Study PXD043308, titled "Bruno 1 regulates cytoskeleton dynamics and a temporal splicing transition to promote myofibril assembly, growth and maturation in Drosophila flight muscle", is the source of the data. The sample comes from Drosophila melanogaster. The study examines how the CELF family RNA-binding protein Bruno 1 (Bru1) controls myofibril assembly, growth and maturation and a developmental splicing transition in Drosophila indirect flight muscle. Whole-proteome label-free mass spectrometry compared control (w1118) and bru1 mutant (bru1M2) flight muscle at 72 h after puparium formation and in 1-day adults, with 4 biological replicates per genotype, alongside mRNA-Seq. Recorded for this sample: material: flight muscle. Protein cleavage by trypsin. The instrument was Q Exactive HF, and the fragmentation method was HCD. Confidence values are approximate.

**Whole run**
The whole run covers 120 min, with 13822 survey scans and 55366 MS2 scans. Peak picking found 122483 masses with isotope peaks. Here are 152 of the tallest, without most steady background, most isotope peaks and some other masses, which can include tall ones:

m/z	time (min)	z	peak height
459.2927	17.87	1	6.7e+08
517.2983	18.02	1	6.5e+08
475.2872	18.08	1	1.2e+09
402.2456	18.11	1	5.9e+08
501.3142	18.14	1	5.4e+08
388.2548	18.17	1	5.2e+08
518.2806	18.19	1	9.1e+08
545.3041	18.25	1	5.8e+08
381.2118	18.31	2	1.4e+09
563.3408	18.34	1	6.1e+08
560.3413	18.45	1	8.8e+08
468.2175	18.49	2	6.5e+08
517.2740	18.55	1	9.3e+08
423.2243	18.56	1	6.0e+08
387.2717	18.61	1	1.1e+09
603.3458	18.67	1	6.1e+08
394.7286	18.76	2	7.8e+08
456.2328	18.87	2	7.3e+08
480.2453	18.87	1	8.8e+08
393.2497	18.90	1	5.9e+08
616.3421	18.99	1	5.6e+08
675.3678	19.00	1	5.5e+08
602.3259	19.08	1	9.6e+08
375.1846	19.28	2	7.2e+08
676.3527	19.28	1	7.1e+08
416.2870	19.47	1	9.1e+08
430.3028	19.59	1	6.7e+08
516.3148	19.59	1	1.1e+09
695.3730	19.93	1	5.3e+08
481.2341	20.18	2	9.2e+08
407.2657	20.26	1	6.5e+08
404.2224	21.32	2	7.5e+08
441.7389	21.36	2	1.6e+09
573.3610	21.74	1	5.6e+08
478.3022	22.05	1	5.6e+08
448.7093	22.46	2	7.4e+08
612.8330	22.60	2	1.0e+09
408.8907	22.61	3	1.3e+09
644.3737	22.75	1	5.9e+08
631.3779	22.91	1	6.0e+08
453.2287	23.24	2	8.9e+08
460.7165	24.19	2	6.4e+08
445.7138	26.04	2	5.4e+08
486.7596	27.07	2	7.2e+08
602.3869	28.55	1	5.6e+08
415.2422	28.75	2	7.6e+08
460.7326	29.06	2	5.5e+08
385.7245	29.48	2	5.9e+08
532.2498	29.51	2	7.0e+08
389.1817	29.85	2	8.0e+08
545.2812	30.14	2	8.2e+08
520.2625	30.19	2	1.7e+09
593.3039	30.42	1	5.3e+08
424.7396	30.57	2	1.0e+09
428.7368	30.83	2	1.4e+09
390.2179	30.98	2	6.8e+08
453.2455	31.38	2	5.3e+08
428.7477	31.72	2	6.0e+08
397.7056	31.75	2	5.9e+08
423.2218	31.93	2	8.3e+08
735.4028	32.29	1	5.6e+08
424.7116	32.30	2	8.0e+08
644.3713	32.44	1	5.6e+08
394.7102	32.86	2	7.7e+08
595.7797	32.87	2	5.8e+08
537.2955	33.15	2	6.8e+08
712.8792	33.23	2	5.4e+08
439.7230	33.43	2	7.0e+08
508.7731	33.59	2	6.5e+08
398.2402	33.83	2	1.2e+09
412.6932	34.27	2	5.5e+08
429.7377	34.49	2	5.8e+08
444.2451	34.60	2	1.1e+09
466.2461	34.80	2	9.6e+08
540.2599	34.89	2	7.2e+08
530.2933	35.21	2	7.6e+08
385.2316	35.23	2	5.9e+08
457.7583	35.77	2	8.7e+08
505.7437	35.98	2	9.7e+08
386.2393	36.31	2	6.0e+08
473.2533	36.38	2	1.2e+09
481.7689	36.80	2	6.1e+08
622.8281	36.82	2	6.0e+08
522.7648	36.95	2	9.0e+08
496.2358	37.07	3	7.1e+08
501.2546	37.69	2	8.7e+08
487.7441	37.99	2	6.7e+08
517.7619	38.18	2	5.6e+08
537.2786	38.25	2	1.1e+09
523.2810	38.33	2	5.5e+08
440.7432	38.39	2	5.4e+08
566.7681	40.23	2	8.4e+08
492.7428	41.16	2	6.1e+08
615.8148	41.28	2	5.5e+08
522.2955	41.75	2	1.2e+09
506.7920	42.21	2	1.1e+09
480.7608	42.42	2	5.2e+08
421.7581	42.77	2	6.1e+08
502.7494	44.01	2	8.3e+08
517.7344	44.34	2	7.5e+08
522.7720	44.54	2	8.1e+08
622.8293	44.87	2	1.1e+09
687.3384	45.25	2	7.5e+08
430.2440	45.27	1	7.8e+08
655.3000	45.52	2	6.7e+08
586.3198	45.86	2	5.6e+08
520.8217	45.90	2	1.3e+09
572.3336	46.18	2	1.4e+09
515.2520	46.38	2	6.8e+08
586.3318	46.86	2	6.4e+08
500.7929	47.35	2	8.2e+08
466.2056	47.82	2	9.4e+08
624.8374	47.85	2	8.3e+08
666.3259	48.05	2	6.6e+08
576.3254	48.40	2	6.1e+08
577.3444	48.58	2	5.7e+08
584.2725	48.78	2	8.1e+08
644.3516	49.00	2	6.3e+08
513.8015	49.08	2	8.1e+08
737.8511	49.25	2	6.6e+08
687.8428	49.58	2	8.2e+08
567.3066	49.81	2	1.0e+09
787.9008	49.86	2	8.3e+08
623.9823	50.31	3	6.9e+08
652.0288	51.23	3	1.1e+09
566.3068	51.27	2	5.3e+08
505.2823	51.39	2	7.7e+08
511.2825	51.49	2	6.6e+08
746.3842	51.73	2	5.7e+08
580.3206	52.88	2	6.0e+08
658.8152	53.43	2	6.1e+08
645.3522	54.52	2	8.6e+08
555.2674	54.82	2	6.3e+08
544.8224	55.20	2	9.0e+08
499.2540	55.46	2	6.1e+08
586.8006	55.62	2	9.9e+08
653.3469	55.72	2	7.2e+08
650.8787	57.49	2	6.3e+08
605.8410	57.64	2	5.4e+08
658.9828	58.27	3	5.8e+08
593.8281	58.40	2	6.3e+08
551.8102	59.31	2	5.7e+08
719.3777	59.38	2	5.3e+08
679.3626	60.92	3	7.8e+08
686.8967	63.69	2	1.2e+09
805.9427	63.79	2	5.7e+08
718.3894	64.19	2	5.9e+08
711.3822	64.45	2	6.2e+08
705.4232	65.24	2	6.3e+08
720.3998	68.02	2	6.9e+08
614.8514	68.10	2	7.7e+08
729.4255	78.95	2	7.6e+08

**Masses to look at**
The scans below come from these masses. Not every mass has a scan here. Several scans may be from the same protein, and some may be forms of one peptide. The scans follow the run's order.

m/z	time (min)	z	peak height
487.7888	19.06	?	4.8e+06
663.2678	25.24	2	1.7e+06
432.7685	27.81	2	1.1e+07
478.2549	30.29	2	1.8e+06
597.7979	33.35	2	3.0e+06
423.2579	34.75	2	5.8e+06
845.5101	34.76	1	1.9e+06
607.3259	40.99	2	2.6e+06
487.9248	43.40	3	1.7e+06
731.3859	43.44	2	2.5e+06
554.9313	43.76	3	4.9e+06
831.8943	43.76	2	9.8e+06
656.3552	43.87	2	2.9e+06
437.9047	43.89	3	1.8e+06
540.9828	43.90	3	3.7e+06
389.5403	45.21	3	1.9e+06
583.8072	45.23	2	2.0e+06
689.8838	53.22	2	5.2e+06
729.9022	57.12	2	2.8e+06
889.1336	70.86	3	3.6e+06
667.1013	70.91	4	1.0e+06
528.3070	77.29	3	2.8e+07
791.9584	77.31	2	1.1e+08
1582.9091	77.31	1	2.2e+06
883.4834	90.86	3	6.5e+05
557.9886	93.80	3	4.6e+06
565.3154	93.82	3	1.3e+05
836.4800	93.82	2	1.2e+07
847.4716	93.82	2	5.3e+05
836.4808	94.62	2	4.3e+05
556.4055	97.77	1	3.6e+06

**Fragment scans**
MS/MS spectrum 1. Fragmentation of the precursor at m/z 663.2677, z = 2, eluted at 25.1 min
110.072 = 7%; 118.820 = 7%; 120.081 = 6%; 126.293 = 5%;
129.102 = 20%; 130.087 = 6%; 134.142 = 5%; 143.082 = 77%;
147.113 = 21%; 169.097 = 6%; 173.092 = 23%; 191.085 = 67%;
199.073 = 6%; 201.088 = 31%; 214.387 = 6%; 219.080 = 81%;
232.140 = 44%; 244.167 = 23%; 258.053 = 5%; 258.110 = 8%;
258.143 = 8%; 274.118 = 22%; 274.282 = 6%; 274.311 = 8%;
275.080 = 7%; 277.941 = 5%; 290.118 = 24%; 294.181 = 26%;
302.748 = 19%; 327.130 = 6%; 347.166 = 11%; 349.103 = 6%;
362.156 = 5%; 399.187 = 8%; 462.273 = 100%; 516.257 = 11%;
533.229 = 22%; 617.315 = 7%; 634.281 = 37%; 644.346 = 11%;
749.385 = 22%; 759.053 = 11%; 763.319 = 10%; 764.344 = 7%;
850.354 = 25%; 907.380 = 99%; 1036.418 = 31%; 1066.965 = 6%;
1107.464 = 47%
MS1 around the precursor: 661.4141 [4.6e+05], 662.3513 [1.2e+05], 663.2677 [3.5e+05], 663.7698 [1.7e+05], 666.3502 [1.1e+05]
Assignment: SMAEGSETGEDGR (99%)
From: Ubiquinol-cytochrome c reductase complex assembly factor 1 (Uqcc1, Q9VRZ7)
Fragment ions: y9+ (907.380), b2+ (219.080), a2+ (191.085), y11+ (1107.464), y2+ (232.140), y6+ (634.281), internal AE (201.088), y10+ (1036.418), y8+ (850.354), b3+ (290.118), internal AE-CO (173.092), y5+ (533.229), y3+ (347.166), y7+ (763.319), internal AEG (258.110)

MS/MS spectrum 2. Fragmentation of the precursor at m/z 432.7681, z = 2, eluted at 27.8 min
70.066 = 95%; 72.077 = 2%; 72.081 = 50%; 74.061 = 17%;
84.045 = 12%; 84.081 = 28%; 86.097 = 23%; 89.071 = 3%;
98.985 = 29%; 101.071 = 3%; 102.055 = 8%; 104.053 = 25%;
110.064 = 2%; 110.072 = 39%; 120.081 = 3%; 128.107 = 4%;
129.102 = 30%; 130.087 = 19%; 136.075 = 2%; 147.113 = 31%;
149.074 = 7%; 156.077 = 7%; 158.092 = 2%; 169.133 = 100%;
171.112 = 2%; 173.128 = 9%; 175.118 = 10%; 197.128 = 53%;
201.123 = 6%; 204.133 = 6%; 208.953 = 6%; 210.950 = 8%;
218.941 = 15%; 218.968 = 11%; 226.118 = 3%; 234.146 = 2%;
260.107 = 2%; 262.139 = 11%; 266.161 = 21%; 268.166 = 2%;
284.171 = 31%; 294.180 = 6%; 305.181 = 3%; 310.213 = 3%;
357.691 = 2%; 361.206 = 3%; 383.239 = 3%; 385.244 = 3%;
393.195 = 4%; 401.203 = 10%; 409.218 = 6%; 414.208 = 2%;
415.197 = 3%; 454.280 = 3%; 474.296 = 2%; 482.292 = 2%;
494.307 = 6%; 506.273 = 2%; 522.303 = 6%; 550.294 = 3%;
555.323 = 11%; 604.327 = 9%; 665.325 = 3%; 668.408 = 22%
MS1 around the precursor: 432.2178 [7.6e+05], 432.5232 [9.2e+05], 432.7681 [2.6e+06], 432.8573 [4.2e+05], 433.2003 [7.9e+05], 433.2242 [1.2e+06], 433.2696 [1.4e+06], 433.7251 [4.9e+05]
Assignment: PVITAVHK (99%)
From: Delta(3,5)-Delta(2,4)-dienoyl-CoA isomerase, mitochondrial (Dmel\CG9577, Q9W5W8)
Fragment ions: a2+ (169.133), imm P (70.066), b2+ (197.128), imm V (72.081), imm H (110.072), y2+ (284.171), y1+ (147.113), y1-H2O+ (129.102), imm K-NH3 (84.081), imm L/I (86.097), y6+ (668.408), y2-H2O+ (266.161), y1-NH3+ (130.087), imm T (74.061), y5+ (555.323), internal TAVH (409.218), y4+ (454.280), y3+ (383.239), b3+ (310.213), internal VITA (385.244), internal AV (171.112), b5+ (482.292)

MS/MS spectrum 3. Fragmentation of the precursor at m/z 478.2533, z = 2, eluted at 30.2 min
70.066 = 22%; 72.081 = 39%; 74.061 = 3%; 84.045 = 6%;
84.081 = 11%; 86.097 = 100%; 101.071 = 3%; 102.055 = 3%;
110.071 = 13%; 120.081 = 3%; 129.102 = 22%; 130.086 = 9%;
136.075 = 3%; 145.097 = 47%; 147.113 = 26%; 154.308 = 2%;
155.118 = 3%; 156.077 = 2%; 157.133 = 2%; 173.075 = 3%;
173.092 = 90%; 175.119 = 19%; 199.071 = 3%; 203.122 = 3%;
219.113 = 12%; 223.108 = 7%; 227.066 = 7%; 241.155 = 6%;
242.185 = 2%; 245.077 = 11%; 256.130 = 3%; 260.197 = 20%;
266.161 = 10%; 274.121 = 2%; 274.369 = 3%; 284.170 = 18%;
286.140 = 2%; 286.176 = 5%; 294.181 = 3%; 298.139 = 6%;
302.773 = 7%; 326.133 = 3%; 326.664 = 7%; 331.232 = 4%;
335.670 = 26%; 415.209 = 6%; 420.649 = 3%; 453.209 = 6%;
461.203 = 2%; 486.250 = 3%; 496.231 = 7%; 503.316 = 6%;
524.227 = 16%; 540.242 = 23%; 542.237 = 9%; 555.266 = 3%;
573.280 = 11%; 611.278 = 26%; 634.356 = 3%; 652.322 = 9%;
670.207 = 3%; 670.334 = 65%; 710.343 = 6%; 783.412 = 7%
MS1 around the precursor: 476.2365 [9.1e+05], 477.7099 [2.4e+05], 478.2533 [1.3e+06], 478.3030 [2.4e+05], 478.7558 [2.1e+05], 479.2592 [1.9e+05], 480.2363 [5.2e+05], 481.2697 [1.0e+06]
Assignment: TALPSAMHK (99%)
From: Transmembrane 4 superfamily, isoform C (TM4SF, A0A0B4KFZ4)
Fragment ions: imm L/I (86.097), b2+ (173.092), y6+ (670.334), a2+ (145.097), y6++ (335.670), y1+ (147.113), imm P (70.066), y1-H2O+ (129.102), y2+ (284.170), internal PSAMH (524.227), imm H (110.071), y5+ (573.280), imm K-NH3 (84.081), y2-H2O+ (266.161), y6-H2O+ (652.322), y1-NH3+ (130.086), y7+ (783.412), y6-H2O++ (326.664), y3+ (415.209), b3+ (286.176), a1+ (74.061), y4+ (486.250), y5-H2O+ (555.266), internal PSA (256.130)
Probable second peptide in the scan: EDVASYDR, charge 2, m/z 477.71; its peaks: y1+ (175.119), b2+ (245.077), y3+ (453.209), y4+ (540.242), y5+ (611.278), y6+ (710.343)

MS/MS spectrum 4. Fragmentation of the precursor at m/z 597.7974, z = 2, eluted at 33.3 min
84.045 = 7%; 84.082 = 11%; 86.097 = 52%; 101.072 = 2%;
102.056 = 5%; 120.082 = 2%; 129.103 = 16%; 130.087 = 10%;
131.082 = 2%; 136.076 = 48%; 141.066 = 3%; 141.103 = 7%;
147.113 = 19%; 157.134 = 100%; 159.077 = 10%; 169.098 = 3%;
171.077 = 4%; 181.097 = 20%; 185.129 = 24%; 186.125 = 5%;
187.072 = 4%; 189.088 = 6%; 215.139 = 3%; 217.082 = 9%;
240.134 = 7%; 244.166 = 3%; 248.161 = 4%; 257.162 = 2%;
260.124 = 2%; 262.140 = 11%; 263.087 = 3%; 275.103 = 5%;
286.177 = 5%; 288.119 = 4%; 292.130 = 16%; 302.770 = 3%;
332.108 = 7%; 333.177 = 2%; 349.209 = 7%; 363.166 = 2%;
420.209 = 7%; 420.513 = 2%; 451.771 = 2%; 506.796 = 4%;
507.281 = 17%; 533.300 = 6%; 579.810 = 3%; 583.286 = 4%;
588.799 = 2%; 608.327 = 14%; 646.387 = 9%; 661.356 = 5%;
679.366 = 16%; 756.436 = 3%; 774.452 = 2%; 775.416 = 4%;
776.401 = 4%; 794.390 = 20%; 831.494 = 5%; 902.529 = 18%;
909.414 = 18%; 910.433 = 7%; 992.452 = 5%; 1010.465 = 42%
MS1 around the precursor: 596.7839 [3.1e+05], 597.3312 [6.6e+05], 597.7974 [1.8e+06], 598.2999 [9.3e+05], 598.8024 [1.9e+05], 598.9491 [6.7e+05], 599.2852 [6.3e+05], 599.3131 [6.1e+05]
Assignment: AITDDATSATTK (99%)
From: MIP08125p (tmod-RC, C0PV34)
Fragment ions: a2+ (157.134), imm L/I (86.097), y10+ (1010.465), b2+ (185.129), y8+ (794.390), y1+ (147.113), y9+ (909.414), y5+ (507.281), y1-H2O+ (129.103), y7+ (679.366), y6+ (608.327), imm K-NH3 (84.082), y1-NH3+ (130.087), internal SA (159.077), internal TD (217.082), y3+ (349.209), internal TDD (332.108), internal TS (189.088), y7-H2O+ (661.356), b3+ (286.177), y10-H2O+ (992.452), internal TS-H2O (171.077), y2+ (248.161), internal DAT (288.119), internal DA (187.072), internal SA-H2O (141.066), internal IT (215.139), internal SA-CO (131.082), internal ATS (260.124)

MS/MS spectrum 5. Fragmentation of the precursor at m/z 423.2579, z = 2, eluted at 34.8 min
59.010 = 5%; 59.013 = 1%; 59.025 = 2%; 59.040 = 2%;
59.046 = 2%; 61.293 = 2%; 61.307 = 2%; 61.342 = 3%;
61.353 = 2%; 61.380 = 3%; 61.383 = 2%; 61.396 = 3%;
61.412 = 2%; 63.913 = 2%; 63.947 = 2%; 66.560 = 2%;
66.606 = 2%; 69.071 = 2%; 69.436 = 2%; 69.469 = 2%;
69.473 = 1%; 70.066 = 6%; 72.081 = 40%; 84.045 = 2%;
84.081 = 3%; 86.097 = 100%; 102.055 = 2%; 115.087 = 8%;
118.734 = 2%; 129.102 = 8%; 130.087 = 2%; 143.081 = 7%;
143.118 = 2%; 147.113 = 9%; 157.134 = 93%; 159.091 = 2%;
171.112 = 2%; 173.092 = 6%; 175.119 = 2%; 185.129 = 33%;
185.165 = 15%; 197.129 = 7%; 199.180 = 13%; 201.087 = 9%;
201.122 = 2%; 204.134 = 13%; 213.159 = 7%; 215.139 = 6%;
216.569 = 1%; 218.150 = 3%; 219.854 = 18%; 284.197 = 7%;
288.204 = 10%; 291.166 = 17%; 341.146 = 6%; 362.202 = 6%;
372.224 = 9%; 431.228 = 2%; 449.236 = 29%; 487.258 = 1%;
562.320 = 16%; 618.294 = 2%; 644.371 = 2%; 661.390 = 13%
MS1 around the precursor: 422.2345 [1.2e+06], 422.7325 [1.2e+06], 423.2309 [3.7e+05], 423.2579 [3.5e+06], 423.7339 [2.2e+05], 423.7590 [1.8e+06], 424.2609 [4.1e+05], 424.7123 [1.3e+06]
Assignment: AIVLSASGK (99%)
From: Delta(3,5)-Delta(2,4)-dienoyl-CoA isomerase, mitochondrial (Dmel\CG9577, Q9W5W8)
Fragment ions: imm L/I (86.097), a2+ (157.134), imm V (72.081), b2+ (185.129), y5+ (449.236), y3+ (291.166), y6+ (562.320), internal IV-CO (185.165), y2+ (204.134), y7+ (661.390), y1+ (147.113), y1-H2O+ (129.102), internal IV (213.159), b3+ (284.197), y4-NH3++ (173.092), y4+ (362.202), imm K-NH3 (84.081), y1-NH3+ (130.087), internal LS (201.122), y5-H2O+ (431.228)

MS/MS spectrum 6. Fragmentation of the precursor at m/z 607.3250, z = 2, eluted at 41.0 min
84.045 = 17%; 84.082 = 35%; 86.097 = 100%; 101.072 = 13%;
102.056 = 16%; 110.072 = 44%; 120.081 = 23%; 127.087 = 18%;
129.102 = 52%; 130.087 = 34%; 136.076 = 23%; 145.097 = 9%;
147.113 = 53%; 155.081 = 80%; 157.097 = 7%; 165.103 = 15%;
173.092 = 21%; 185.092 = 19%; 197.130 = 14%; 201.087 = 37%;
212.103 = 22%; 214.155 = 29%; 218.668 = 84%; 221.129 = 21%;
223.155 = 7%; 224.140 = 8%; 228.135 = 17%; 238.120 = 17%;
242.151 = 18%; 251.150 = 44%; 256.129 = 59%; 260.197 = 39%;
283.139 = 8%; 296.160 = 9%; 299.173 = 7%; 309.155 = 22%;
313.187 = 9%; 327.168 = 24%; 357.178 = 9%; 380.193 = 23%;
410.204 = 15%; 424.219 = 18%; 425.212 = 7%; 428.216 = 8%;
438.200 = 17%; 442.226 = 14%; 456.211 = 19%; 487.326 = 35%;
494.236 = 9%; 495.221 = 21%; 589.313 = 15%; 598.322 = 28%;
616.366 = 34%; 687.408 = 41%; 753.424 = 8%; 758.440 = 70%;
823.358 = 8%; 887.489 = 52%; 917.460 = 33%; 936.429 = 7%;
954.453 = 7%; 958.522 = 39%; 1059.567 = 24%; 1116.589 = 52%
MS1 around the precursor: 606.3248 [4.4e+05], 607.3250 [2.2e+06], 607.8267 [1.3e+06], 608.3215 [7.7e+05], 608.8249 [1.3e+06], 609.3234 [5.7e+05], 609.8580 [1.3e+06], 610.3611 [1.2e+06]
Assignment: PGTAEAAEGGILK (99%)
From: Ubiquinol-cytochrome c reductase complex assembly factor 1 (Uqcc1, Q9VRZ7)
Fragment ions: imm L/I (86.097), b2+ (155.081), y8+ (758.440), b3+ (256.129), y1+ (147.113), y1-H2O+ (129.102), y9+ (887.489), y12+ (1116.589), y7+ (687.408), y2+ (260.197), y10+ (958.522), internal AE (201.087), imm K-NH3 (84.082), y5+ (487.326), y1-NH3+ (130.087), y6+ (616.366), prec-H2O++ (598.322), b4+ (327.168), y11+ (1059.567), b4-H2O+ (309.155), internal TA (173.092), b5+ (456.211), a2+ (127.087), b3-H2O+ (238.120), imm E-H2O (84.045), a3+ (228.135), b5-H2O+ (438.200), imm E (102.056), internal EGGI (357.178), internal TA-CO (145.097), b10-H2O+ (823.358), a5+ (428.216), a4+ (299.173), b11+ (954.453)

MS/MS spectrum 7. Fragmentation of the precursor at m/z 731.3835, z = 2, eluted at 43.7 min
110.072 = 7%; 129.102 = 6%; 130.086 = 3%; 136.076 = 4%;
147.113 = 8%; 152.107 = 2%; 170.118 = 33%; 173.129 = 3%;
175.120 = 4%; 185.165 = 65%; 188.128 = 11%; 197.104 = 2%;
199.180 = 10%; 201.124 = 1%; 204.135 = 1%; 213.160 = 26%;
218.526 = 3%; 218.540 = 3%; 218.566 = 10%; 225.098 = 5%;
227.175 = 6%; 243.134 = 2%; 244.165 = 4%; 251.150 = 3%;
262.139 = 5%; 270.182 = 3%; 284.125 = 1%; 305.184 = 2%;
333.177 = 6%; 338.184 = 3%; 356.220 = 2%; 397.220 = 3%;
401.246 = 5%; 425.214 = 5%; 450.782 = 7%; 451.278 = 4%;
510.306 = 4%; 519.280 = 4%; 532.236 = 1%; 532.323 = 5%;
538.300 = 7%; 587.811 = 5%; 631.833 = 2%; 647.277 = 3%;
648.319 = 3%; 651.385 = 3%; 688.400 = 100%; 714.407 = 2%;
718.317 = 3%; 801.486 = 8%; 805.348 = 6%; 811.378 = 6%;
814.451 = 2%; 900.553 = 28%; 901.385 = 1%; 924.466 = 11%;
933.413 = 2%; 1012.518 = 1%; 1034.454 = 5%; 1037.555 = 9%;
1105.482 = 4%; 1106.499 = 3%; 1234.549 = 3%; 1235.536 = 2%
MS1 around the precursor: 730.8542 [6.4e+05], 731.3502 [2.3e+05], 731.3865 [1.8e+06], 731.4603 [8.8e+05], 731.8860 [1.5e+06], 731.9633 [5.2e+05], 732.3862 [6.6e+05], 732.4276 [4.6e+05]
Assignment: VTSHLLYESVADK (99%)
From: Ubiquinol-cytochrome c reductase complex assembly factor 1 (Uqcc1, Q9VRZ7)
Fragment ions: y8+ (924.466), y9+ (1037.555), y1+ (147.113), imm H (110.072), b5+ (538.300), y3+ (333.177), y1-H2O+ (129.102), y7+ (811.378), y2+ (262.139), b4+ (425.214), y10++ (587.811), imm Y (136.076), y5+ (519.280), a5+ (510.306), a4+ (397.220), y1-NH3+ (130.086), y6+ (648.319), a2+ (173.129), b6+ (651.385), b7+ (814.451), b9-H2O+ (1012.518), b2+ (201.124)
Probable second peptide in the scan: LLEATQSADENNR, charge 2, m/z 730.85; its peaks: y1+ (175.120), b2+ (227.175), b3+ (356.220), y5+ (647.277), y6+ (718.317), y7+ (805.348), y9+ (1034.454), y10+ (1105.482)

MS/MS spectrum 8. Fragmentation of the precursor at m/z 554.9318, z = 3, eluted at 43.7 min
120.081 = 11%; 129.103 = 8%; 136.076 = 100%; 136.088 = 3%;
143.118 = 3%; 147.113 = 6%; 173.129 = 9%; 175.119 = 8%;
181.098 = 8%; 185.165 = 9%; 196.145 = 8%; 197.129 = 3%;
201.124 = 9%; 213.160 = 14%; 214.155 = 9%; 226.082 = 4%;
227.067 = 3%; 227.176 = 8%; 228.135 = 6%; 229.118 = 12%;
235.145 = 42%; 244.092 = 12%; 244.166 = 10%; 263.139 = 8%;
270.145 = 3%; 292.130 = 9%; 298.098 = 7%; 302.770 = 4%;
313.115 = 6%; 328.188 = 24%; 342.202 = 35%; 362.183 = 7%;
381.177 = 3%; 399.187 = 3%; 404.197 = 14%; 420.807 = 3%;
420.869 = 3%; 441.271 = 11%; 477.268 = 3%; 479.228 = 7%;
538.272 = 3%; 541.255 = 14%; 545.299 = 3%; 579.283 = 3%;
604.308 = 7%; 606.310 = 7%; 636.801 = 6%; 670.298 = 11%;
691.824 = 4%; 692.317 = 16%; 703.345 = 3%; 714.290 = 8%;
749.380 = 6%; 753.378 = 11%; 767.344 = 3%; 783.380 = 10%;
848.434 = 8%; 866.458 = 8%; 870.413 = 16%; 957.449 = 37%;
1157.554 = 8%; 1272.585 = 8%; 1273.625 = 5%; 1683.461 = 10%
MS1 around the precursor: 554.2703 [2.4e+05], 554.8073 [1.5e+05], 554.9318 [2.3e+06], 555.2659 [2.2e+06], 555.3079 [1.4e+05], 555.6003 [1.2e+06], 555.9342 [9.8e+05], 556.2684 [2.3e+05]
Assignment: VYQDSISSLEHC(cam)PK (99%)
From: Delta(3,5)-Delta(2,4)-dienoyl-CoA isomerase, mitochondrial (Dmel\CG9577, Q9W5W8)
Fragment ions: imm Y (136.076), a2+ (235.145), y8+ (957.449), y12-NH3++ (692.317), y7+ (870.413), y4+ (541.255), y3+ (404.197), internal QD (244.092), y5+ (670.298), y2+ (244.166), y6+ (783.380), internal SI (201.124), internal SI-CO (173.129), internal YQ (292.130), y10+ (1157.554), b2+ (263.139), y1-H2O+ (129.103), y11+ (1272.585), internal HC(cam) (298.098), y8++ (479.228), y1+ (147.113), y11++ (636.801), y12-H2O++ (691.824), y10++ (579.283)

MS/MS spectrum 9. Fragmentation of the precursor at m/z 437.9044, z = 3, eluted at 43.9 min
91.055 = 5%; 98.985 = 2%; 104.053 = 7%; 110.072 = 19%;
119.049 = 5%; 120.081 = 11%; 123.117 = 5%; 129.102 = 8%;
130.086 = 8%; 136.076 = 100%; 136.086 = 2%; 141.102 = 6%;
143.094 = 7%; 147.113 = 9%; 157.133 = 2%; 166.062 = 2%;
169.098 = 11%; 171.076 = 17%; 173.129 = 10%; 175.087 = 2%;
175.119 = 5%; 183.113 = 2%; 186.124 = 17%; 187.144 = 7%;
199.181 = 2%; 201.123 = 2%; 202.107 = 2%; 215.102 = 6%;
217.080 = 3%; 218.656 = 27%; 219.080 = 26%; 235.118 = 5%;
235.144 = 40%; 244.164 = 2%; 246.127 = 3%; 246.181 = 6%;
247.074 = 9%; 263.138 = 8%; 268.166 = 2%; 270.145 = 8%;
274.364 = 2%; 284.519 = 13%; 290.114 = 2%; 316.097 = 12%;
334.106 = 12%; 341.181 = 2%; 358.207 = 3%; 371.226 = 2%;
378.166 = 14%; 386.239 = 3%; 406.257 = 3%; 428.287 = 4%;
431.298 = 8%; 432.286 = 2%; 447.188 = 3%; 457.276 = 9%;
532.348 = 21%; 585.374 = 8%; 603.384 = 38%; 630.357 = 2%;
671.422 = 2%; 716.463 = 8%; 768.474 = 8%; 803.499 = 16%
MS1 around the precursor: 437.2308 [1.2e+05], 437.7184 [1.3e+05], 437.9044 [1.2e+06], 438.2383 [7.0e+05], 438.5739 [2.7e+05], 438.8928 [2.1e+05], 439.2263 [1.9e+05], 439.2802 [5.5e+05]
Assignment: YVDMSIATK(cam)VK (90%)
From: ATP synthase subunit O, mitochondrial (ATPsynO, Q24439)
Fragment ions: imm Y (136.076), a2+ (235.144), y5+ (603.384), internal MS (219.080), y4+ (532.348), y7+ (803.499), b3+ (378.166), internal DMS-H2O (316.097), internal DMS (334.106), internal SI-CO (173.129), y1+ (147.113), internal DM (247.074), internal ATK(cam)V (457.276), y1-NH3+ (130.086), y6+ (716.463), y1-H2O+ (129.102), b2+ (263.138), y3+ (431.298), y5-H2O+ (585.374), imm M (104.053), internal VD (215.102), y2+ (246.181), internal TK(cam)V (386.239), internal DMSI (447.188), internal ATK(cam) (358.207), internal SI (201.123), internal SI-H2O (183.113)

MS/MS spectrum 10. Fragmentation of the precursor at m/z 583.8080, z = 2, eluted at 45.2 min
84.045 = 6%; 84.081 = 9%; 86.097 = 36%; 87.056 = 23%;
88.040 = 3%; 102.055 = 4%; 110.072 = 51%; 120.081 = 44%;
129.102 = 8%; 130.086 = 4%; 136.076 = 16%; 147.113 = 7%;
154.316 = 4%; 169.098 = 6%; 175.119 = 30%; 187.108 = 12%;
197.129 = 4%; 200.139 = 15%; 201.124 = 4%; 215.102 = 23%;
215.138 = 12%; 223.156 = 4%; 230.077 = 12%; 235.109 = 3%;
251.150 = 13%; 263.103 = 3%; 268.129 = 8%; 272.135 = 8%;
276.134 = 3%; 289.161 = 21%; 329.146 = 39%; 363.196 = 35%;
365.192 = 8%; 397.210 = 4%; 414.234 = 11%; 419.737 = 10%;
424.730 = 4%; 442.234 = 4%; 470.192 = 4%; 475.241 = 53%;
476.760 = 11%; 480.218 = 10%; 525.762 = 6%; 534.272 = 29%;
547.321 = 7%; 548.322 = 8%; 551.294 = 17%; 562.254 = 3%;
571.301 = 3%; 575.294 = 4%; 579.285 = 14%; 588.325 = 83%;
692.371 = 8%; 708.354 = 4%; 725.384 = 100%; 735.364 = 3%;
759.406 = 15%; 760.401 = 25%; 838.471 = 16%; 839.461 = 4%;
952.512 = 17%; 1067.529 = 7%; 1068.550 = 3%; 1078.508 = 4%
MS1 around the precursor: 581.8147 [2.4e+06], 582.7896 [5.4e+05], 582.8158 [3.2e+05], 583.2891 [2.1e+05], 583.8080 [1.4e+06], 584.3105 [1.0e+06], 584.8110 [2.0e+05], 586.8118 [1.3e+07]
Assignment: VDNLHLWNR (99%)
From: Transmembrane 4 superfamily, isoform C (TM4SF, A0A0B4KFZ4)
Fragment ions: y5+ (725.384), y4+ (588.325), y3+ (475.241), imm H (110.072), b3+ (329.146), imm L/I (86.097), y5++ (363.196), y1+ (175.119), y8++ (534.272), b2+ (215.102), imm N (87.056), y2+ (289.161), a5+ (551.294), y7+ (952.512), y6+ (838.471), b5+ (579.285), internal LH (251.150), internal DN (230.077), a2+ (187.108), y7++ (476.760), a4+ (414.234), internal DNLH (480.218), y6++ (419.737), internal NLH (365.192), y2-NH3+ (272.135), b6+ (692.371), y8+ (1067.529), y8-NH3++ (525.762), y5-NH3+ (708.354), internal LH-CO (223.156), prec-NH3++ (575.294), b4+ (442.234), y4-NH3+ (571.301), imm D (88.040)

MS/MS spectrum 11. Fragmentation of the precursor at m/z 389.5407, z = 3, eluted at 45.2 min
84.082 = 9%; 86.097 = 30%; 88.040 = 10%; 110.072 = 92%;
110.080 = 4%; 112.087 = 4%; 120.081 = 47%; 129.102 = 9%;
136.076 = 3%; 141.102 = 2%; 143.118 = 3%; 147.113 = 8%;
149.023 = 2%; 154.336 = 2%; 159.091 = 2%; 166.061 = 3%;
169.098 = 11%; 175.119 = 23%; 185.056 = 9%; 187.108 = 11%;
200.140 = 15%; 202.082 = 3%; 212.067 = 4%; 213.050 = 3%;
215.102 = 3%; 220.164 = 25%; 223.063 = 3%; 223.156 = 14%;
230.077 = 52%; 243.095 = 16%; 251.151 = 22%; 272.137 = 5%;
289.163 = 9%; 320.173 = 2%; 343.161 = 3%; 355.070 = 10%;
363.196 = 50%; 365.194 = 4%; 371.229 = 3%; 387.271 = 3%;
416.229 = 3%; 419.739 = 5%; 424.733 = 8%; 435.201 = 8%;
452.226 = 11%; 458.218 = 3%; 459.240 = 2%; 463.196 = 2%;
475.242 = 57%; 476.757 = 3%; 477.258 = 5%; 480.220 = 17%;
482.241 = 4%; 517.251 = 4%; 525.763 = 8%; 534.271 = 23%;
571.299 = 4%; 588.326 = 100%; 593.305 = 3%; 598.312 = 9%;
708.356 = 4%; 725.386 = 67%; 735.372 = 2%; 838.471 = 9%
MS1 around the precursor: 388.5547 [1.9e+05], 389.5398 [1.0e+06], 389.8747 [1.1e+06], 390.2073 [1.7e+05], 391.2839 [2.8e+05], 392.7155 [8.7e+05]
The same neutral mass as scan 10, in a different charge state and at about the same time. Shared peaks include that scan's y3+, y4+, y5+, y5++, y6+, y6++, y7++ and y8++.
Assignment: VDNLHLWNR (99%)
From: Transmembrane 4 superfamily, isoform C (TM4SF, A0A0B4KFZ4)
Fragment ions: y4+ (588.326), imm H (110.072), y5+ (725.386), y3+ (475.242), internal DN (230.077), y5++ (363.196), imm L/I (86.097), y8++ (534.271), y1+ (175.119), internal LH (251.151), internal DNLH (480.220), internal LH-CO (223.156), a2+ (187.108), imm D (88.040), y2+ (289.163), y6+ (838.471), y8-NH3++ (525.763), y6++ (419.739), y2-NH3+ (272.137), internal NLH (365.194), imm R-NH3 (112.087), y5-NH3+ (708.356), y4-NH3+ (571.299), y3-NH3+ (458.218), y7++ (476.757), internal DN-CO (202.082), b2+ (215.102), internal DNL (343.161), imm W (159.091)

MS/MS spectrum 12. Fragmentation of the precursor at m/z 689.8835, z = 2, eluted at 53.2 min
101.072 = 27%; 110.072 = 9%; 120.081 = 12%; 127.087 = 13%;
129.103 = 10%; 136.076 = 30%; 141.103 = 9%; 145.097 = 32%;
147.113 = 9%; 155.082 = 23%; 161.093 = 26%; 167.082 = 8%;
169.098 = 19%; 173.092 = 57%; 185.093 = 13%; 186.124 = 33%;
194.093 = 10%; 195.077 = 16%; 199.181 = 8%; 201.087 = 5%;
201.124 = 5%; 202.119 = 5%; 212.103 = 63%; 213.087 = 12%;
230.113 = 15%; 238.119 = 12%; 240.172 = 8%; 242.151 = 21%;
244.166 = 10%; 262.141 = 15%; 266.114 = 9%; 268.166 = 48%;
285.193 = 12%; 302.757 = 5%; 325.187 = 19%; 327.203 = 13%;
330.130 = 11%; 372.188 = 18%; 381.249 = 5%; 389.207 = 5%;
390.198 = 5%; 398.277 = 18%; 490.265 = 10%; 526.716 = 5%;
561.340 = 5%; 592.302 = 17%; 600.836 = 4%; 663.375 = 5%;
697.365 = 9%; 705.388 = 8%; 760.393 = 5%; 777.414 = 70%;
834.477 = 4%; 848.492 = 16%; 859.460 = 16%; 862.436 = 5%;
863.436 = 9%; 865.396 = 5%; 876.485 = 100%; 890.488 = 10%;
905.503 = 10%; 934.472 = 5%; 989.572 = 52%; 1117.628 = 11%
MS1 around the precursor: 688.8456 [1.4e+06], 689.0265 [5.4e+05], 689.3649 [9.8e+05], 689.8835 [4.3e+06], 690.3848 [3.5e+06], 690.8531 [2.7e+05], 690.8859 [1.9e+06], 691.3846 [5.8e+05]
Assignment: VK(cam)LYTDVIQTAA (50%); else (cam)-VKLYTDVIQTAA (25%)
From: ATP synthase subunit O, mitochondrial (ATPsynO, Q24439), if the peptide is right
Fragment ions under the best match: b7+ (876.485), b6+ (777.414), internal QT-H2O (212.103), internal TA (173.092), b8+ (989.572), b2-NH3+ (268.166), internal TA-CO (145.097), imm Y (136.076), imm Q (101.072), y2+ (161.093), internal TA-H2O (155.082), internal IQ (242.151), y4-H2O+ (372.188), b3+ (398.277), a7+ (848.492), b7-NH3+ (859.460), internal QT (230.113), y3+ (262.141), b2+ (285.193), b9+ (1117.628), b6-NH3+ (760.393), b6++ (389.207), y4+ (390.198), b4+ (561.340), internal QT-CO (202.119), b3-NH3+ (381.249), b10-H2O++ (600.836)

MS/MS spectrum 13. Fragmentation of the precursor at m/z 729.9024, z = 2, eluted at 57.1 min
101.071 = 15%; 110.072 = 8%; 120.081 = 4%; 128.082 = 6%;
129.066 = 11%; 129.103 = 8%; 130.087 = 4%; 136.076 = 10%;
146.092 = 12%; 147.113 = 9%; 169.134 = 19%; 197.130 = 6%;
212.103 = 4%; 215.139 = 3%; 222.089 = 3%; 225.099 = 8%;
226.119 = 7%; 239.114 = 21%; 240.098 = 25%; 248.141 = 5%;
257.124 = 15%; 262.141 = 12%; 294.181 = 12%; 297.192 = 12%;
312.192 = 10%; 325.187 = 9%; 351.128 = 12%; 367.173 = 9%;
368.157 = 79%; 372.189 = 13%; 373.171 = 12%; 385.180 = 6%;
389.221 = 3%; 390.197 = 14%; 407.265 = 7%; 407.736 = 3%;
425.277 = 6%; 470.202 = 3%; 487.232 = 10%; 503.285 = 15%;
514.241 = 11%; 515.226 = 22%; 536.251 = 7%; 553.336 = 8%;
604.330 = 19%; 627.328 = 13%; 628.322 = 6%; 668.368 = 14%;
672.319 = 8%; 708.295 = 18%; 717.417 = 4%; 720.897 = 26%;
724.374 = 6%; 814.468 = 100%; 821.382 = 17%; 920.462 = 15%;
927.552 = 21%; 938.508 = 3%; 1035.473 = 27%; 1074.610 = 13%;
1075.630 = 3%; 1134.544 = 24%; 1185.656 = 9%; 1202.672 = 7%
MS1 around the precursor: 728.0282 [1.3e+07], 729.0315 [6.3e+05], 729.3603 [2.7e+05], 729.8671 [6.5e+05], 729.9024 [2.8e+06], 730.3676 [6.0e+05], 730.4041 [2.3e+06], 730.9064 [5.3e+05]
Assignment: QQQFLPLTIQDK (99%)
From: Transmembrane 4 superfamily, isoform C (TM4SF, A0A0B4KFZ4)
Fragment ions: y7+ (814.468), b3-NH3+ (368.157), prec-H2O++ (720.897), b2-NH3+ (240.098), b4-NH3+ (515.226), y8+ (927.552), b2-H2O+ (239.114), y5+ (604.330), b2+ (257.124), a1+ (101.071), y4+ (503.285), y3+ (390.197), y3-H2O+ (372.189), b5-H2O+ (627.328), y9+ (1074.610), y2+ (262.141), y3-NH3+ (373.171), internal PLT-H2O (294.181), b4-H2O+ (514.241), internal PLT (312.192), y1+ (147.113), b3-H2O+ (367.173), y10-NH3+ (1185.656), y1-H2O+ (129.103), internal PLTIQ (553.336), y10+ (1202.672), b3+ (385.180), internal LPLT (425.277), b6-H2O+ (724.374), internal LT-H2O (197.130), y6+ (717.417), y1-NH3+ (130.087), imm F (120.081), internal LT (215.139), b8-H2O+ (938.508), y7++ (407.736), internal QFL (389.221)
Probable second peptide in the scan: AGPVVDVLGDEMTR, charge 2, m/z 729.87; its peaks: b2+ (129.066), b3+ (226.119), b4+ (325.187), y4+ (536.251), y6+ (708.295), y7+ (821.382), y9+ (1035.473), y10+ (1134.544)

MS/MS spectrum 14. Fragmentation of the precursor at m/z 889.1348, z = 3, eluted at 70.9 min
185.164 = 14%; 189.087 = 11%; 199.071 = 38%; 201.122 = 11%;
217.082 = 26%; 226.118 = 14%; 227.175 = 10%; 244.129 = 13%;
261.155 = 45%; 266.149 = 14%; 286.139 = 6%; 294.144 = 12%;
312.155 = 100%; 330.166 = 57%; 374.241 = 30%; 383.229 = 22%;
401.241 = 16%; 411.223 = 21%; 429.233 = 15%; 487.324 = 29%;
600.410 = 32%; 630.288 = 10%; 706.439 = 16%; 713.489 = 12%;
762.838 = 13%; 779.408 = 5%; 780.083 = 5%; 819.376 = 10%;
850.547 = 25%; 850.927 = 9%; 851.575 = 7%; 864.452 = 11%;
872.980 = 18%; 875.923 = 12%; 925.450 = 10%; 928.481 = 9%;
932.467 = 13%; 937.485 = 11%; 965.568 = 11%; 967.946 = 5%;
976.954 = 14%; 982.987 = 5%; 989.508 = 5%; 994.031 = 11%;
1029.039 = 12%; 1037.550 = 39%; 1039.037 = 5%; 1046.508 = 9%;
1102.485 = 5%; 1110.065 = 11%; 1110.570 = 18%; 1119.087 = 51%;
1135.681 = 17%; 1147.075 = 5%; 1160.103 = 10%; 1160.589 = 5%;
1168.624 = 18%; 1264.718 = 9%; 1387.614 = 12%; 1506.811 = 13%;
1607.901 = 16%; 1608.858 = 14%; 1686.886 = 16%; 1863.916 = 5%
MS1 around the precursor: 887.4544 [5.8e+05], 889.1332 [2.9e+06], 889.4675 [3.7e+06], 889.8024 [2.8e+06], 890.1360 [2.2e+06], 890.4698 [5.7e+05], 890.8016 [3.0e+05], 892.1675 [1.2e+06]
Assignment: ESLVYSLEHTNQEGLDHILLLNK (99%)
From: Delta(3,5)-Delta(2,4)-dienoyl-CoA isomerase, mitochondrial (Dmel\CG9577, Q9W5W8)
Fragment ions: b3-H2O+ (312.155), b3+ (330.166), y19++ (1119.087), y2+ (261.155), y18++ (1037.550), b2-H2O+ (199.071), y5+ (600.410), y3+ (374.241), y4+ (487.324), b2+ (217.082), y7+ (850.547), b4-H2O+ (411.223), y20++ (1168.624), y19-NH3++ (1110.570), y15++ (872.980), y10+ (1135.681), a4+ (401.241), y14+ (1607.901), b4+ (429.233), b17++ (976.954), y13+ (1506.811), y2-NH3+ (244.129), y18-NH3++ (1029.039), y6+ (713.489), y15-NH3++ (864.452), y8+ (965.568), y19-H2O++ (1110.065), y16++ (937.485), internal SL (201.122), a2+ (189.087), y17++ (994.031), internal IL (227.175), y20-NH3++ (1160.103), b15++ (850.927), y16-H2O++ (928.481), y11+ (1264.718), internal GLD (286.139), b17-H2O++ (967.946), y20+++ (779.408)

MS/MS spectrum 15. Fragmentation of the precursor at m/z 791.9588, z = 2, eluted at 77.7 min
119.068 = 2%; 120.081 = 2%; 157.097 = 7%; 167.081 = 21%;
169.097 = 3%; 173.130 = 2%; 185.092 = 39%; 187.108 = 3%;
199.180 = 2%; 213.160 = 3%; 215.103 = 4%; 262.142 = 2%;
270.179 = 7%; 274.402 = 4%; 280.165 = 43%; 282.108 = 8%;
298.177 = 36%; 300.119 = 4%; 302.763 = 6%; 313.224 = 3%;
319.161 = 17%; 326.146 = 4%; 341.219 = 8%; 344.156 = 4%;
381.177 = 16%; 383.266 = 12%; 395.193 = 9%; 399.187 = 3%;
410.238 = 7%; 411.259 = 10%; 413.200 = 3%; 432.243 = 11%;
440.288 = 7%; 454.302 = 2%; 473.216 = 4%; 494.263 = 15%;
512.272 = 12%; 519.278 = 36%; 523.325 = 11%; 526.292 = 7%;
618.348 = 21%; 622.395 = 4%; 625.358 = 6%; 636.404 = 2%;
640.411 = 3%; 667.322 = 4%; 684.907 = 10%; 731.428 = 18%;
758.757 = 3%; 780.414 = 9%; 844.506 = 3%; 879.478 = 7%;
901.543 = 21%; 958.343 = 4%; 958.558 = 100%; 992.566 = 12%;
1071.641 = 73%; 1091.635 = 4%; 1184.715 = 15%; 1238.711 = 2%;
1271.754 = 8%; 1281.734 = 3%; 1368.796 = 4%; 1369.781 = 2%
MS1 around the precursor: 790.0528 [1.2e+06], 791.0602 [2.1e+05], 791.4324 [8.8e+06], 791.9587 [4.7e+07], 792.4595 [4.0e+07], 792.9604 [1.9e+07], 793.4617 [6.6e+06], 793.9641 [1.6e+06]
Assignment: VDPSIIGGLIVSIGDK (99%)
From: ATP synthase subunit O, mitochondrial (ATPsynO, Q24439)
Fragment ions: y10+ (958.558), y11+ (1071.641), internal PSI-H2O (280.165), internal PS (185.092), internal PSI (298.177), y5+ (519.278), y9+ (901.543), y6+ (618.348), internal PS-H2O (167.081), y7+ (731.428), y3+ (319.161), b4-H2O+ (381.177), b5-H2O+ (494.263), y12+ (1184.715), internal GLIV (383.266), b5+ (512.272), y4+ (432.243), y14++ (684.907), internal PSII (411.259), internal IIGG (341.219), y13+ (1271.754), internal DPS-H2O (282.108), internal PS-CO (157.097), b6+ (625.358), y14+ (1368.796), b2+ (215.103), internal DPS (300.119), a2+ (187.108), y8+ (844.506), internal DPSI (413.200), b4+ (399.187), internal IV (213.160), y2+ (262.142)

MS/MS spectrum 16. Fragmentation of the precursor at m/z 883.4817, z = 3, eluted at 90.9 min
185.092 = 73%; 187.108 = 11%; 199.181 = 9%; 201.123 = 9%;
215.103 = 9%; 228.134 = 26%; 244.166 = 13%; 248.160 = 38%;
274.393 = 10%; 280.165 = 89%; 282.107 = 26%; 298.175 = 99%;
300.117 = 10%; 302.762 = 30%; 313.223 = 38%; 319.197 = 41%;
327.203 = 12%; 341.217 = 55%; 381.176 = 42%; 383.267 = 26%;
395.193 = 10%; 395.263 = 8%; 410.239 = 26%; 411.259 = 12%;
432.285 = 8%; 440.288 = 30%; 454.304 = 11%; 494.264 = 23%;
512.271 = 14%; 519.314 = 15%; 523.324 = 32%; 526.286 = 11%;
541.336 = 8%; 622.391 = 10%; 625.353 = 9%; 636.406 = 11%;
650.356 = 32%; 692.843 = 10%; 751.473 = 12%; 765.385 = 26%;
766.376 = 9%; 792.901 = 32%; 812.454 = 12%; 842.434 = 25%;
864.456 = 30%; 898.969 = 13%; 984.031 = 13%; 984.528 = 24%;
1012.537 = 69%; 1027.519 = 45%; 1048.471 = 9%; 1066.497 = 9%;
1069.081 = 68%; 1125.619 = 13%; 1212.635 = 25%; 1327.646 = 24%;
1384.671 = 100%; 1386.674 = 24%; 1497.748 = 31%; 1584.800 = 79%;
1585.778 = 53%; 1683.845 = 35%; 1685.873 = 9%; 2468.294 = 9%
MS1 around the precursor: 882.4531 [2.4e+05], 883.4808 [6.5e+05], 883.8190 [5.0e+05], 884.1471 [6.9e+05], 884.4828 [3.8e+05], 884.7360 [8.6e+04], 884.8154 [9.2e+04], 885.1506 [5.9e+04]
Relative to scan 15, this peptide measures about 1065.52 Da heavier. The peaks in common include scan 15's b2+, b5+ and b6+. Shifted by that mass: scan 15's y2+ to 1327.646 (y11+ here), y3+ to 1384.671 (y12+ here), y4+ to 1497.748 (y13+ here), y5+ to 1584.800 (y14+ here), y6+ to 1683.845 (y15+ here).
Assignment: VDPSIIGGLIVSIGDK(cam)YVDMSIATK (90%)
From: ATP synthase subunit O, mitochondrial (ATPsynO, Q24439)
Fragment ions: y12+ (1384.671), internal PSI (298.175), internal PSI-H2O (280.165), y14+ (1584.800), internal PS (185.092), y19++ (1012.537), y20++ (1069.081), internal IIGG (341.217), y9+ (1027.519), b4-H2O+ (381.176), y3+ (319.197), y2+ (248.160), y15+ (1683.845), y6+ (650.356), y14++ (792.901), y13+ (1497.748), y8+ (864.456), y7+ (765.385), internal IGG (228.134), internal DPS-H2O (282.107), internal GLIV (383.267), y10+ (1212.635), y15++ (842.434), y11+ (1327.646), y18++ isotope (984.528), b5-H2O+ (494.264), y5+ (519.314), b5+ (512.271), y16++ (898.969), y21++ (1125.619), y18++ (984.031), internal PSII (411.259), a2+ (187.108), y12++ (692.843), internal DPS (300.117), b6+ (625.353), b2+ (215.103), internal SI (201.123), y4+ (432.285)

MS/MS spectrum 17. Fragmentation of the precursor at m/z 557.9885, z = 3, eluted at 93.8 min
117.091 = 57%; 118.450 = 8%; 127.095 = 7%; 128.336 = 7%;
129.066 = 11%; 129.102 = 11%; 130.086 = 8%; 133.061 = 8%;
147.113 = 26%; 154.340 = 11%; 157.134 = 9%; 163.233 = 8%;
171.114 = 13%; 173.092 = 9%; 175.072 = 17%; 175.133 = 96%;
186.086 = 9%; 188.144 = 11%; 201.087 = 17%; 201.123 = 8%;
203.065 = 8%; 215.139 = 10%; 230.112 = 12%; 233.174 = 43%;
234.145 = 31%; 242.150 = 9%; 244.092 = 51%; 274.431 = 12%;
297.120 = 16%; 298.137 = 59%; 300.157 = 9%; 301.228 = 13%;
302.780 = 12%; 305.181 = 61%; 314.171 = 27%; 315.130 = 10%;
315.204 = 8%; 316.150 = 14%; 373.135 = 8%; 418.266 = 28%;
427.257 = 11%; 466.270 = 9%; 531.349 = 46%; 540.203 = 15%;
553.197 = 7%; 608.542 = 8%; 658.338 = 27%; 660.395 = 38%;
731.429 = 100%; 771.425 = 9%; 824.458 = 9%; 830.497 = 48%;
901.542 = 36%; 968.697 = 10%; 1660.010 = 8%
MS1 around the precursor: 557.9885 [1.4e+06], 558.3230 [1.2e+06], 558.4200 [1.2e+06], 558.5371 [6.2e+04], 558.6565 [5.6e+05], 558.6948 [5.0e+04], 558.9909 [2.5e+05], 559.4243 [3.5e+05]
Assignment: DSLLTGALAVAELIASK (99%)
From: Delta(3,5)-Delta(2,4)-dienoyl-CoA isomerase, mitochondrial (Dmel\CG9577, Q9W5W8)
Fragment ions: y7+ (731.429), y3+ (305.181), b3-H2O+ (298.137), y8+ (830.497), y5+ (531.349), y6+ (660.395), y9+ (901.542), y2+ (234.145), y4+ (418.266), b7+ (658.338), internal AEL (314.171), y1+ (147.113), a2+ (175.072), internal AE (201.087), b3+ (316.150), internal AV (171.114), internal TGA (230.112), internal GA (129.066), internal AELI (427.257), y1-H2O+ (129.102), internal LT (215.139), internal AE-CO (173.092), internal GAL (242.150), b8+ (771.425), b9-H2O+ (824.458), internal VAE (300.157), b2+ (203.065), y4-NH3++ (201.123), y1-NH3+ (130.086)

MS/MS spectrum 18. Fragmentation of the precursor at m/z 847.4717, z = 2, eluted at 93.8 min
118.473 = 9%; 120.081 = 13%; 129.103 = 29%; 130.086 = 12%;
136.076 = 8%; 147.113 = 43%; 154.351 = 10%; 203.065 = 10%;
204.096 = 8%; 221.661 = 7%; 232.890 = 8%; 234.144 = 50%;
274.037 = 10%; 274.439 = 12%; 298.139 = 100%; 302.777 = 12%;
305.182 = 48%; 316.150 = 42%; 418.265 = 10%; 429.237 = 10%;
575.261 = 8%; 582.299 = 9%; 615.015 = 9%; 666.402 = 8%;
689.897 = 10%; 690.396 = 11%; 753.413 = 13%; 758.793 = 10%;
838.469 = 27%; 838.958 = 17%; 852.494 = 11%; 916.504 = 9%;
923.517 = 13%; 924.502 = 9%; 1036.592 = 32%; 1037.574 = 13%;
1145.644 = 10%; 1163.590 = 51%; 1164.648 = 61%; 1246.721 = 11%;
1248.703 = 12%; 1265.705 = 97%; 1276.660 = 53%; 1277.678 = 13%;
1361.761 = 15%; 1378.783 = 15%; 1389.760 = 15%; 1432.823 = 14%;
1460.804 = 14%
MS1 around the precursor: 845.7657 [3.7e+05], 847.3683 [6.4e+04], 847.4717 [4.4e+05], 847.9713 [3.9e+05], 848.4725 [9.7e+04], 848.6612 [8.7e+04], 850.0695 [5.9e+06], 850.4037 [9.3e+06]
Compared with scan 17, the neutral mass is about 21.99 Da heavier. Shared peaks include scan 17's b2+, b3+, y1+, y2+, y3+ and y4+. Shifted by that mass: that scan's y7+ to 753.413, y9+ to 923.517.
Assignment: DSLLTGALAVAELIASK with a sodium ion in place of a proton (+21.982 Da); the site is not settled (90%)
From: Delta(3,5)-Delta(2,4)-dienoyl-CoA isomerase, mitochondrial (Dmel\CG9577, Q9W5W8)
Fragment ions: b3-H2O+ (298.139), y13+ (1265.705), y12+ (1164.648), b13+ (1276.660), b12+ (1163.590), y2+ (234.144), y3+ (305.182), y1+ (147.113), b3+ (316.150), y10+ (1036.592), y1-H2O+ (129.103), prec-H2O++ (838.469), prec-NH3++ (838.958), b14+ (1389.760), y14-NH3+ (1361.761), y14+ (1378.783), b15+ (1460.804), y9+ (923.517), y7+ (753.413), y1-NH3+ (130.086), y14++ isotope (690.396), b2+ (203.065), y14++ (689.897), b4+ (429.237), y4+ (418.265)

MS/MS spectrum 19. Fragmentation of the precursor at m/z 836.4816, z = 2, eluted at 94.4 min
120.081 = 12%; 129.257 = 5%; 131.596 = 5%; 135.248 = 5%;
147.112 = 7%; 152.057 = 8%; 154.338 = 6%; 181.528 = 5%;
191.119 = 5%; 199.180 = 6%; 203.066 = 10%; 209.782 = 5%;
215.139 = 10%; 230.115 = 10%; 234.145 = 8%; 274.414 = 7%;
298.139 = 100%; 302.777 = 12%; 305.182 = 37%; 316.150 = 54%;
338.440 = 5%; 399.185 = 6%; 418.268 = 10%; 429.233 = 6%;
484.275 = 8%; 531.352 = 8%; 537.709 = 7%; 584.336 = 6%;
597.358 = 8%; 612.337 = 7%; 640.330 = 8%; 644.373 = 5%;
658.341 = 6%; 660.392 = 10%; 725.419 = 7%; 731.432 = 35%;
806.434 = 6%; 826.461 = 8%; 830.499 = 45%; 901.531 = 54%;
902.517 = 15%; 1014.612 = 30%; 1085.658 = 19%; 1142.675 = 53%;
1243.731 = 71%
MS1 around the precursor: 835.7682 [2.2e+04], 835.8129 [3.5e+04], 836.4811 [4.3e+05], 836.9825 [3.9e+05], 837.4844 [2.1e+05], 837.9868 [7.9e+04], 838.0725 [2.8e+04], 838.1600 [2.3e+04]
The same neutral mass as scan 17, in a different charge state. The peaks in common include that scan's y2+, y3+, y4+, y5+, y6+, y7+, y8+ and y9+.
Assignment: DSLLTGALAVAELIASK (99%)
From: Delta(3,5)-Delta(2,4)-dienoyl-CoA isomerase, mitochondrial (Dmel\CG9577, Q9W5W8)
Fragment ions: b3-H2O+ (298.139), y13+ (1243.731), y9+ (901.531), b3+ (316.150), y12+ (1142.675), y8+ (830.499), y3+ (305.182), y7+ (731.432), y10+ (1014.612), y11+ (1085.658), y4+ (418.268), y6+ (660.392), internal TGA (230.115), b2+ (203.066), internal LT (215.139), y5+ (531.352), b7-H2O+ (640.330), y2+ (234.145), y1+ (147.112), b7+ (658.341), b4+ (429.233)

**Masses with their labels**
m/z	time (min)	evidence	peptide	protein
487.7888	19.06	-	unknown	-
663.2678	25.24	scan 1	SMAEGSETGEDGR	Uqcc1
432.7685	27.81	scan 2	PVITAVHK	Delta(3,5)-Delta(2,4)-dienoyl-CoA isomerase, mitochondrial (Q9W5W8)
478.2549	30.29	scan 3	TALPSAMHK	TM4SF
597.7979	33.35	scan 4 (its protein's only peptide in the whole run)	AITDDATSATTK	tmod-RC (rests on one peptide)
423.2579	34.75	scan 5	AIVLSASGK	Delta(3,5)-Delta(2,4)-dienoyl-CoA isomerase, mitochondrial (Q9W5W8)
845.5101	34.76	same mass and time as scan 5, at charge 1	AIVLSASGK	Delta(3,5)-Delta(2,4)-dienoyl-CoA isomerase, mitochondrial (Q9W5W8)
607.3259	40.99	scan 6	PGTAEAAEGGILK	Uqcc1
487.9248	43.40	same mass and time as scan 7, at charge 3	VTSHLLYESVADK	Uqcc1
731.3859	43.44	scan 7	VTSHLLYESVADK	Uqcc1
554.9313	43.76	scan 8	VYQDSISSLEHC(cam)PK	Delta(3,5)-Delta(2,4)-dienoyl-CoA isomerase, mitochondrial (Q9W5W8)
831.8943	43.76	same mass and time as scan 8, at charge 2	VYQDSISSLEHC(cam)PK	Delta(3,5)-Delta(2,4)-dienoyl-CoA isomerase, mitochondrial (Q9W5W8)
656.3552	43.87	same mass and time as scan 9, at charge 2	YVDMSIATK(cam)VK	ATPsynO
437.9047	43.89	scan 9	YVDMSIATK(cam)VK	ATPsynO
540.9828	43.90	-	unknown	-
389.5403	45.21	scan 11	VDNLHLWNR	TM4SF
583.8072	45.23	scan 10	VDNLHLWNR	TM4SF
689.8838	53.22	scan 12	VK(cam)LYTDVIQTAA (only a guess)	ATPsynO, if the peptide is right
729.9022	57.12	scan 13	QQQFLPLTIQDK	TM4SF
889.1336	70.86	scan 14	ESLVYSLEHTNQEGLDHILLLNK	Delta(3,5)-Delta(2,4)-dienoyl-CoA isomerase, mitochondrial (Q9W5W8)
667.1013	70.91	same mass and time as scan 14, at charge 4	ESLVYSLEHTNQEGLDHILLLNK	Delta(3,5)-Delta(2,4)-dienoyl-CoA isomerase, mitochondrial (Q9W5W8)
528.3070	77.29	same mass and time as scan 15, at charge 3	VDPSIIGGLIVSIGDK	ATPsynO
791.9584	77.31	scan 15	VDPSIIGGLIVSIGDK	ATPsynO
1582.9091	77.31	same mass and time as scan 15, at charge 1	VDPSIIGGLIVSIGDK	ATPsynO
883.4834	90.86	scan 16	VDPSIIGGLIVSIGDK(cam)YVDMSIATK	ATPsynO
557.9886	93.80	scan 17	DSLLTGALAVAELIASK	Delta(3,5)-Delta(2,4)-dienoyl-CoA isomerase, mitochondrial (Q9W5W8)
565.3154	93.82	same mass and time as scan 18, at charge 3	DSLLTGALAVAELIASK with a sodium ion in place of a proton (+21.982 Da) (unlocalised)	Delta(3,5)-Delta(2,4)-dienoyl-CoA isomerase, mitochondrial (Q9W5W8)
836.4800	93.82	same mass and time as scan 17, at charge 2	DSLLTGALAVAELIASK	Delta(3,5)-Delta(2,4)-dienoyl-CoA isomerase, mitochondrial (Q9W5W8)
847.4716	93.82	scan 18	DSLLTGALAVAELIASK with a sodium ion in place of a proton (+21.982 Da); the site is not settled	Delta(3,5)-Delta(2,4)-dienoyl-CoA isomerase, mitochondrial (Q9W5W8)
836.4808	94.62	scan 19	DSLLTGALAVAELIASK	Delta(3,5)-Delta(2,4)-dienoyl-CoA isomerase, mitochondrial (Q9W5W8)
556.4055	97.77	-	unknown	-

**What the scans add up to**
- Scans 1, 6 and 7: 3 peptides of Ubiquinol-cytochrome c reductase complex assembly factor 1 (Uqcc1, Q9VRZ7). These scans cover residues 56-68, 86-98 and 132-144 of its 259 residues.
- Scans 2, 5, 8, 14, 17, 18 and 19: 5 peptides of Delta(3,5)-Delta(2,4)-dienoyl-CoA isomerase, mitochondrial (Dmel\CG9577, Q9W5W8). These scans cover residues 89-97, 134-155, 237-253 and 263-285 of its 312 residues.
- Scans 3, 10, 11 and 13: 3 peptides of Transmembrane 4 superfamily, isoform C (TM4SF, A0A0B4KFZ4). These scans cover residues 135-143, 245-256 and 278-286 of its 292 residues.
- Scans 9, 15 and 16: 3 peptides of ATP synthase subunit O, mitochondrial (ATPsynO, Q24439). These scans cover residues 173-199 of its 209 residues. Scan 12 may belong here too.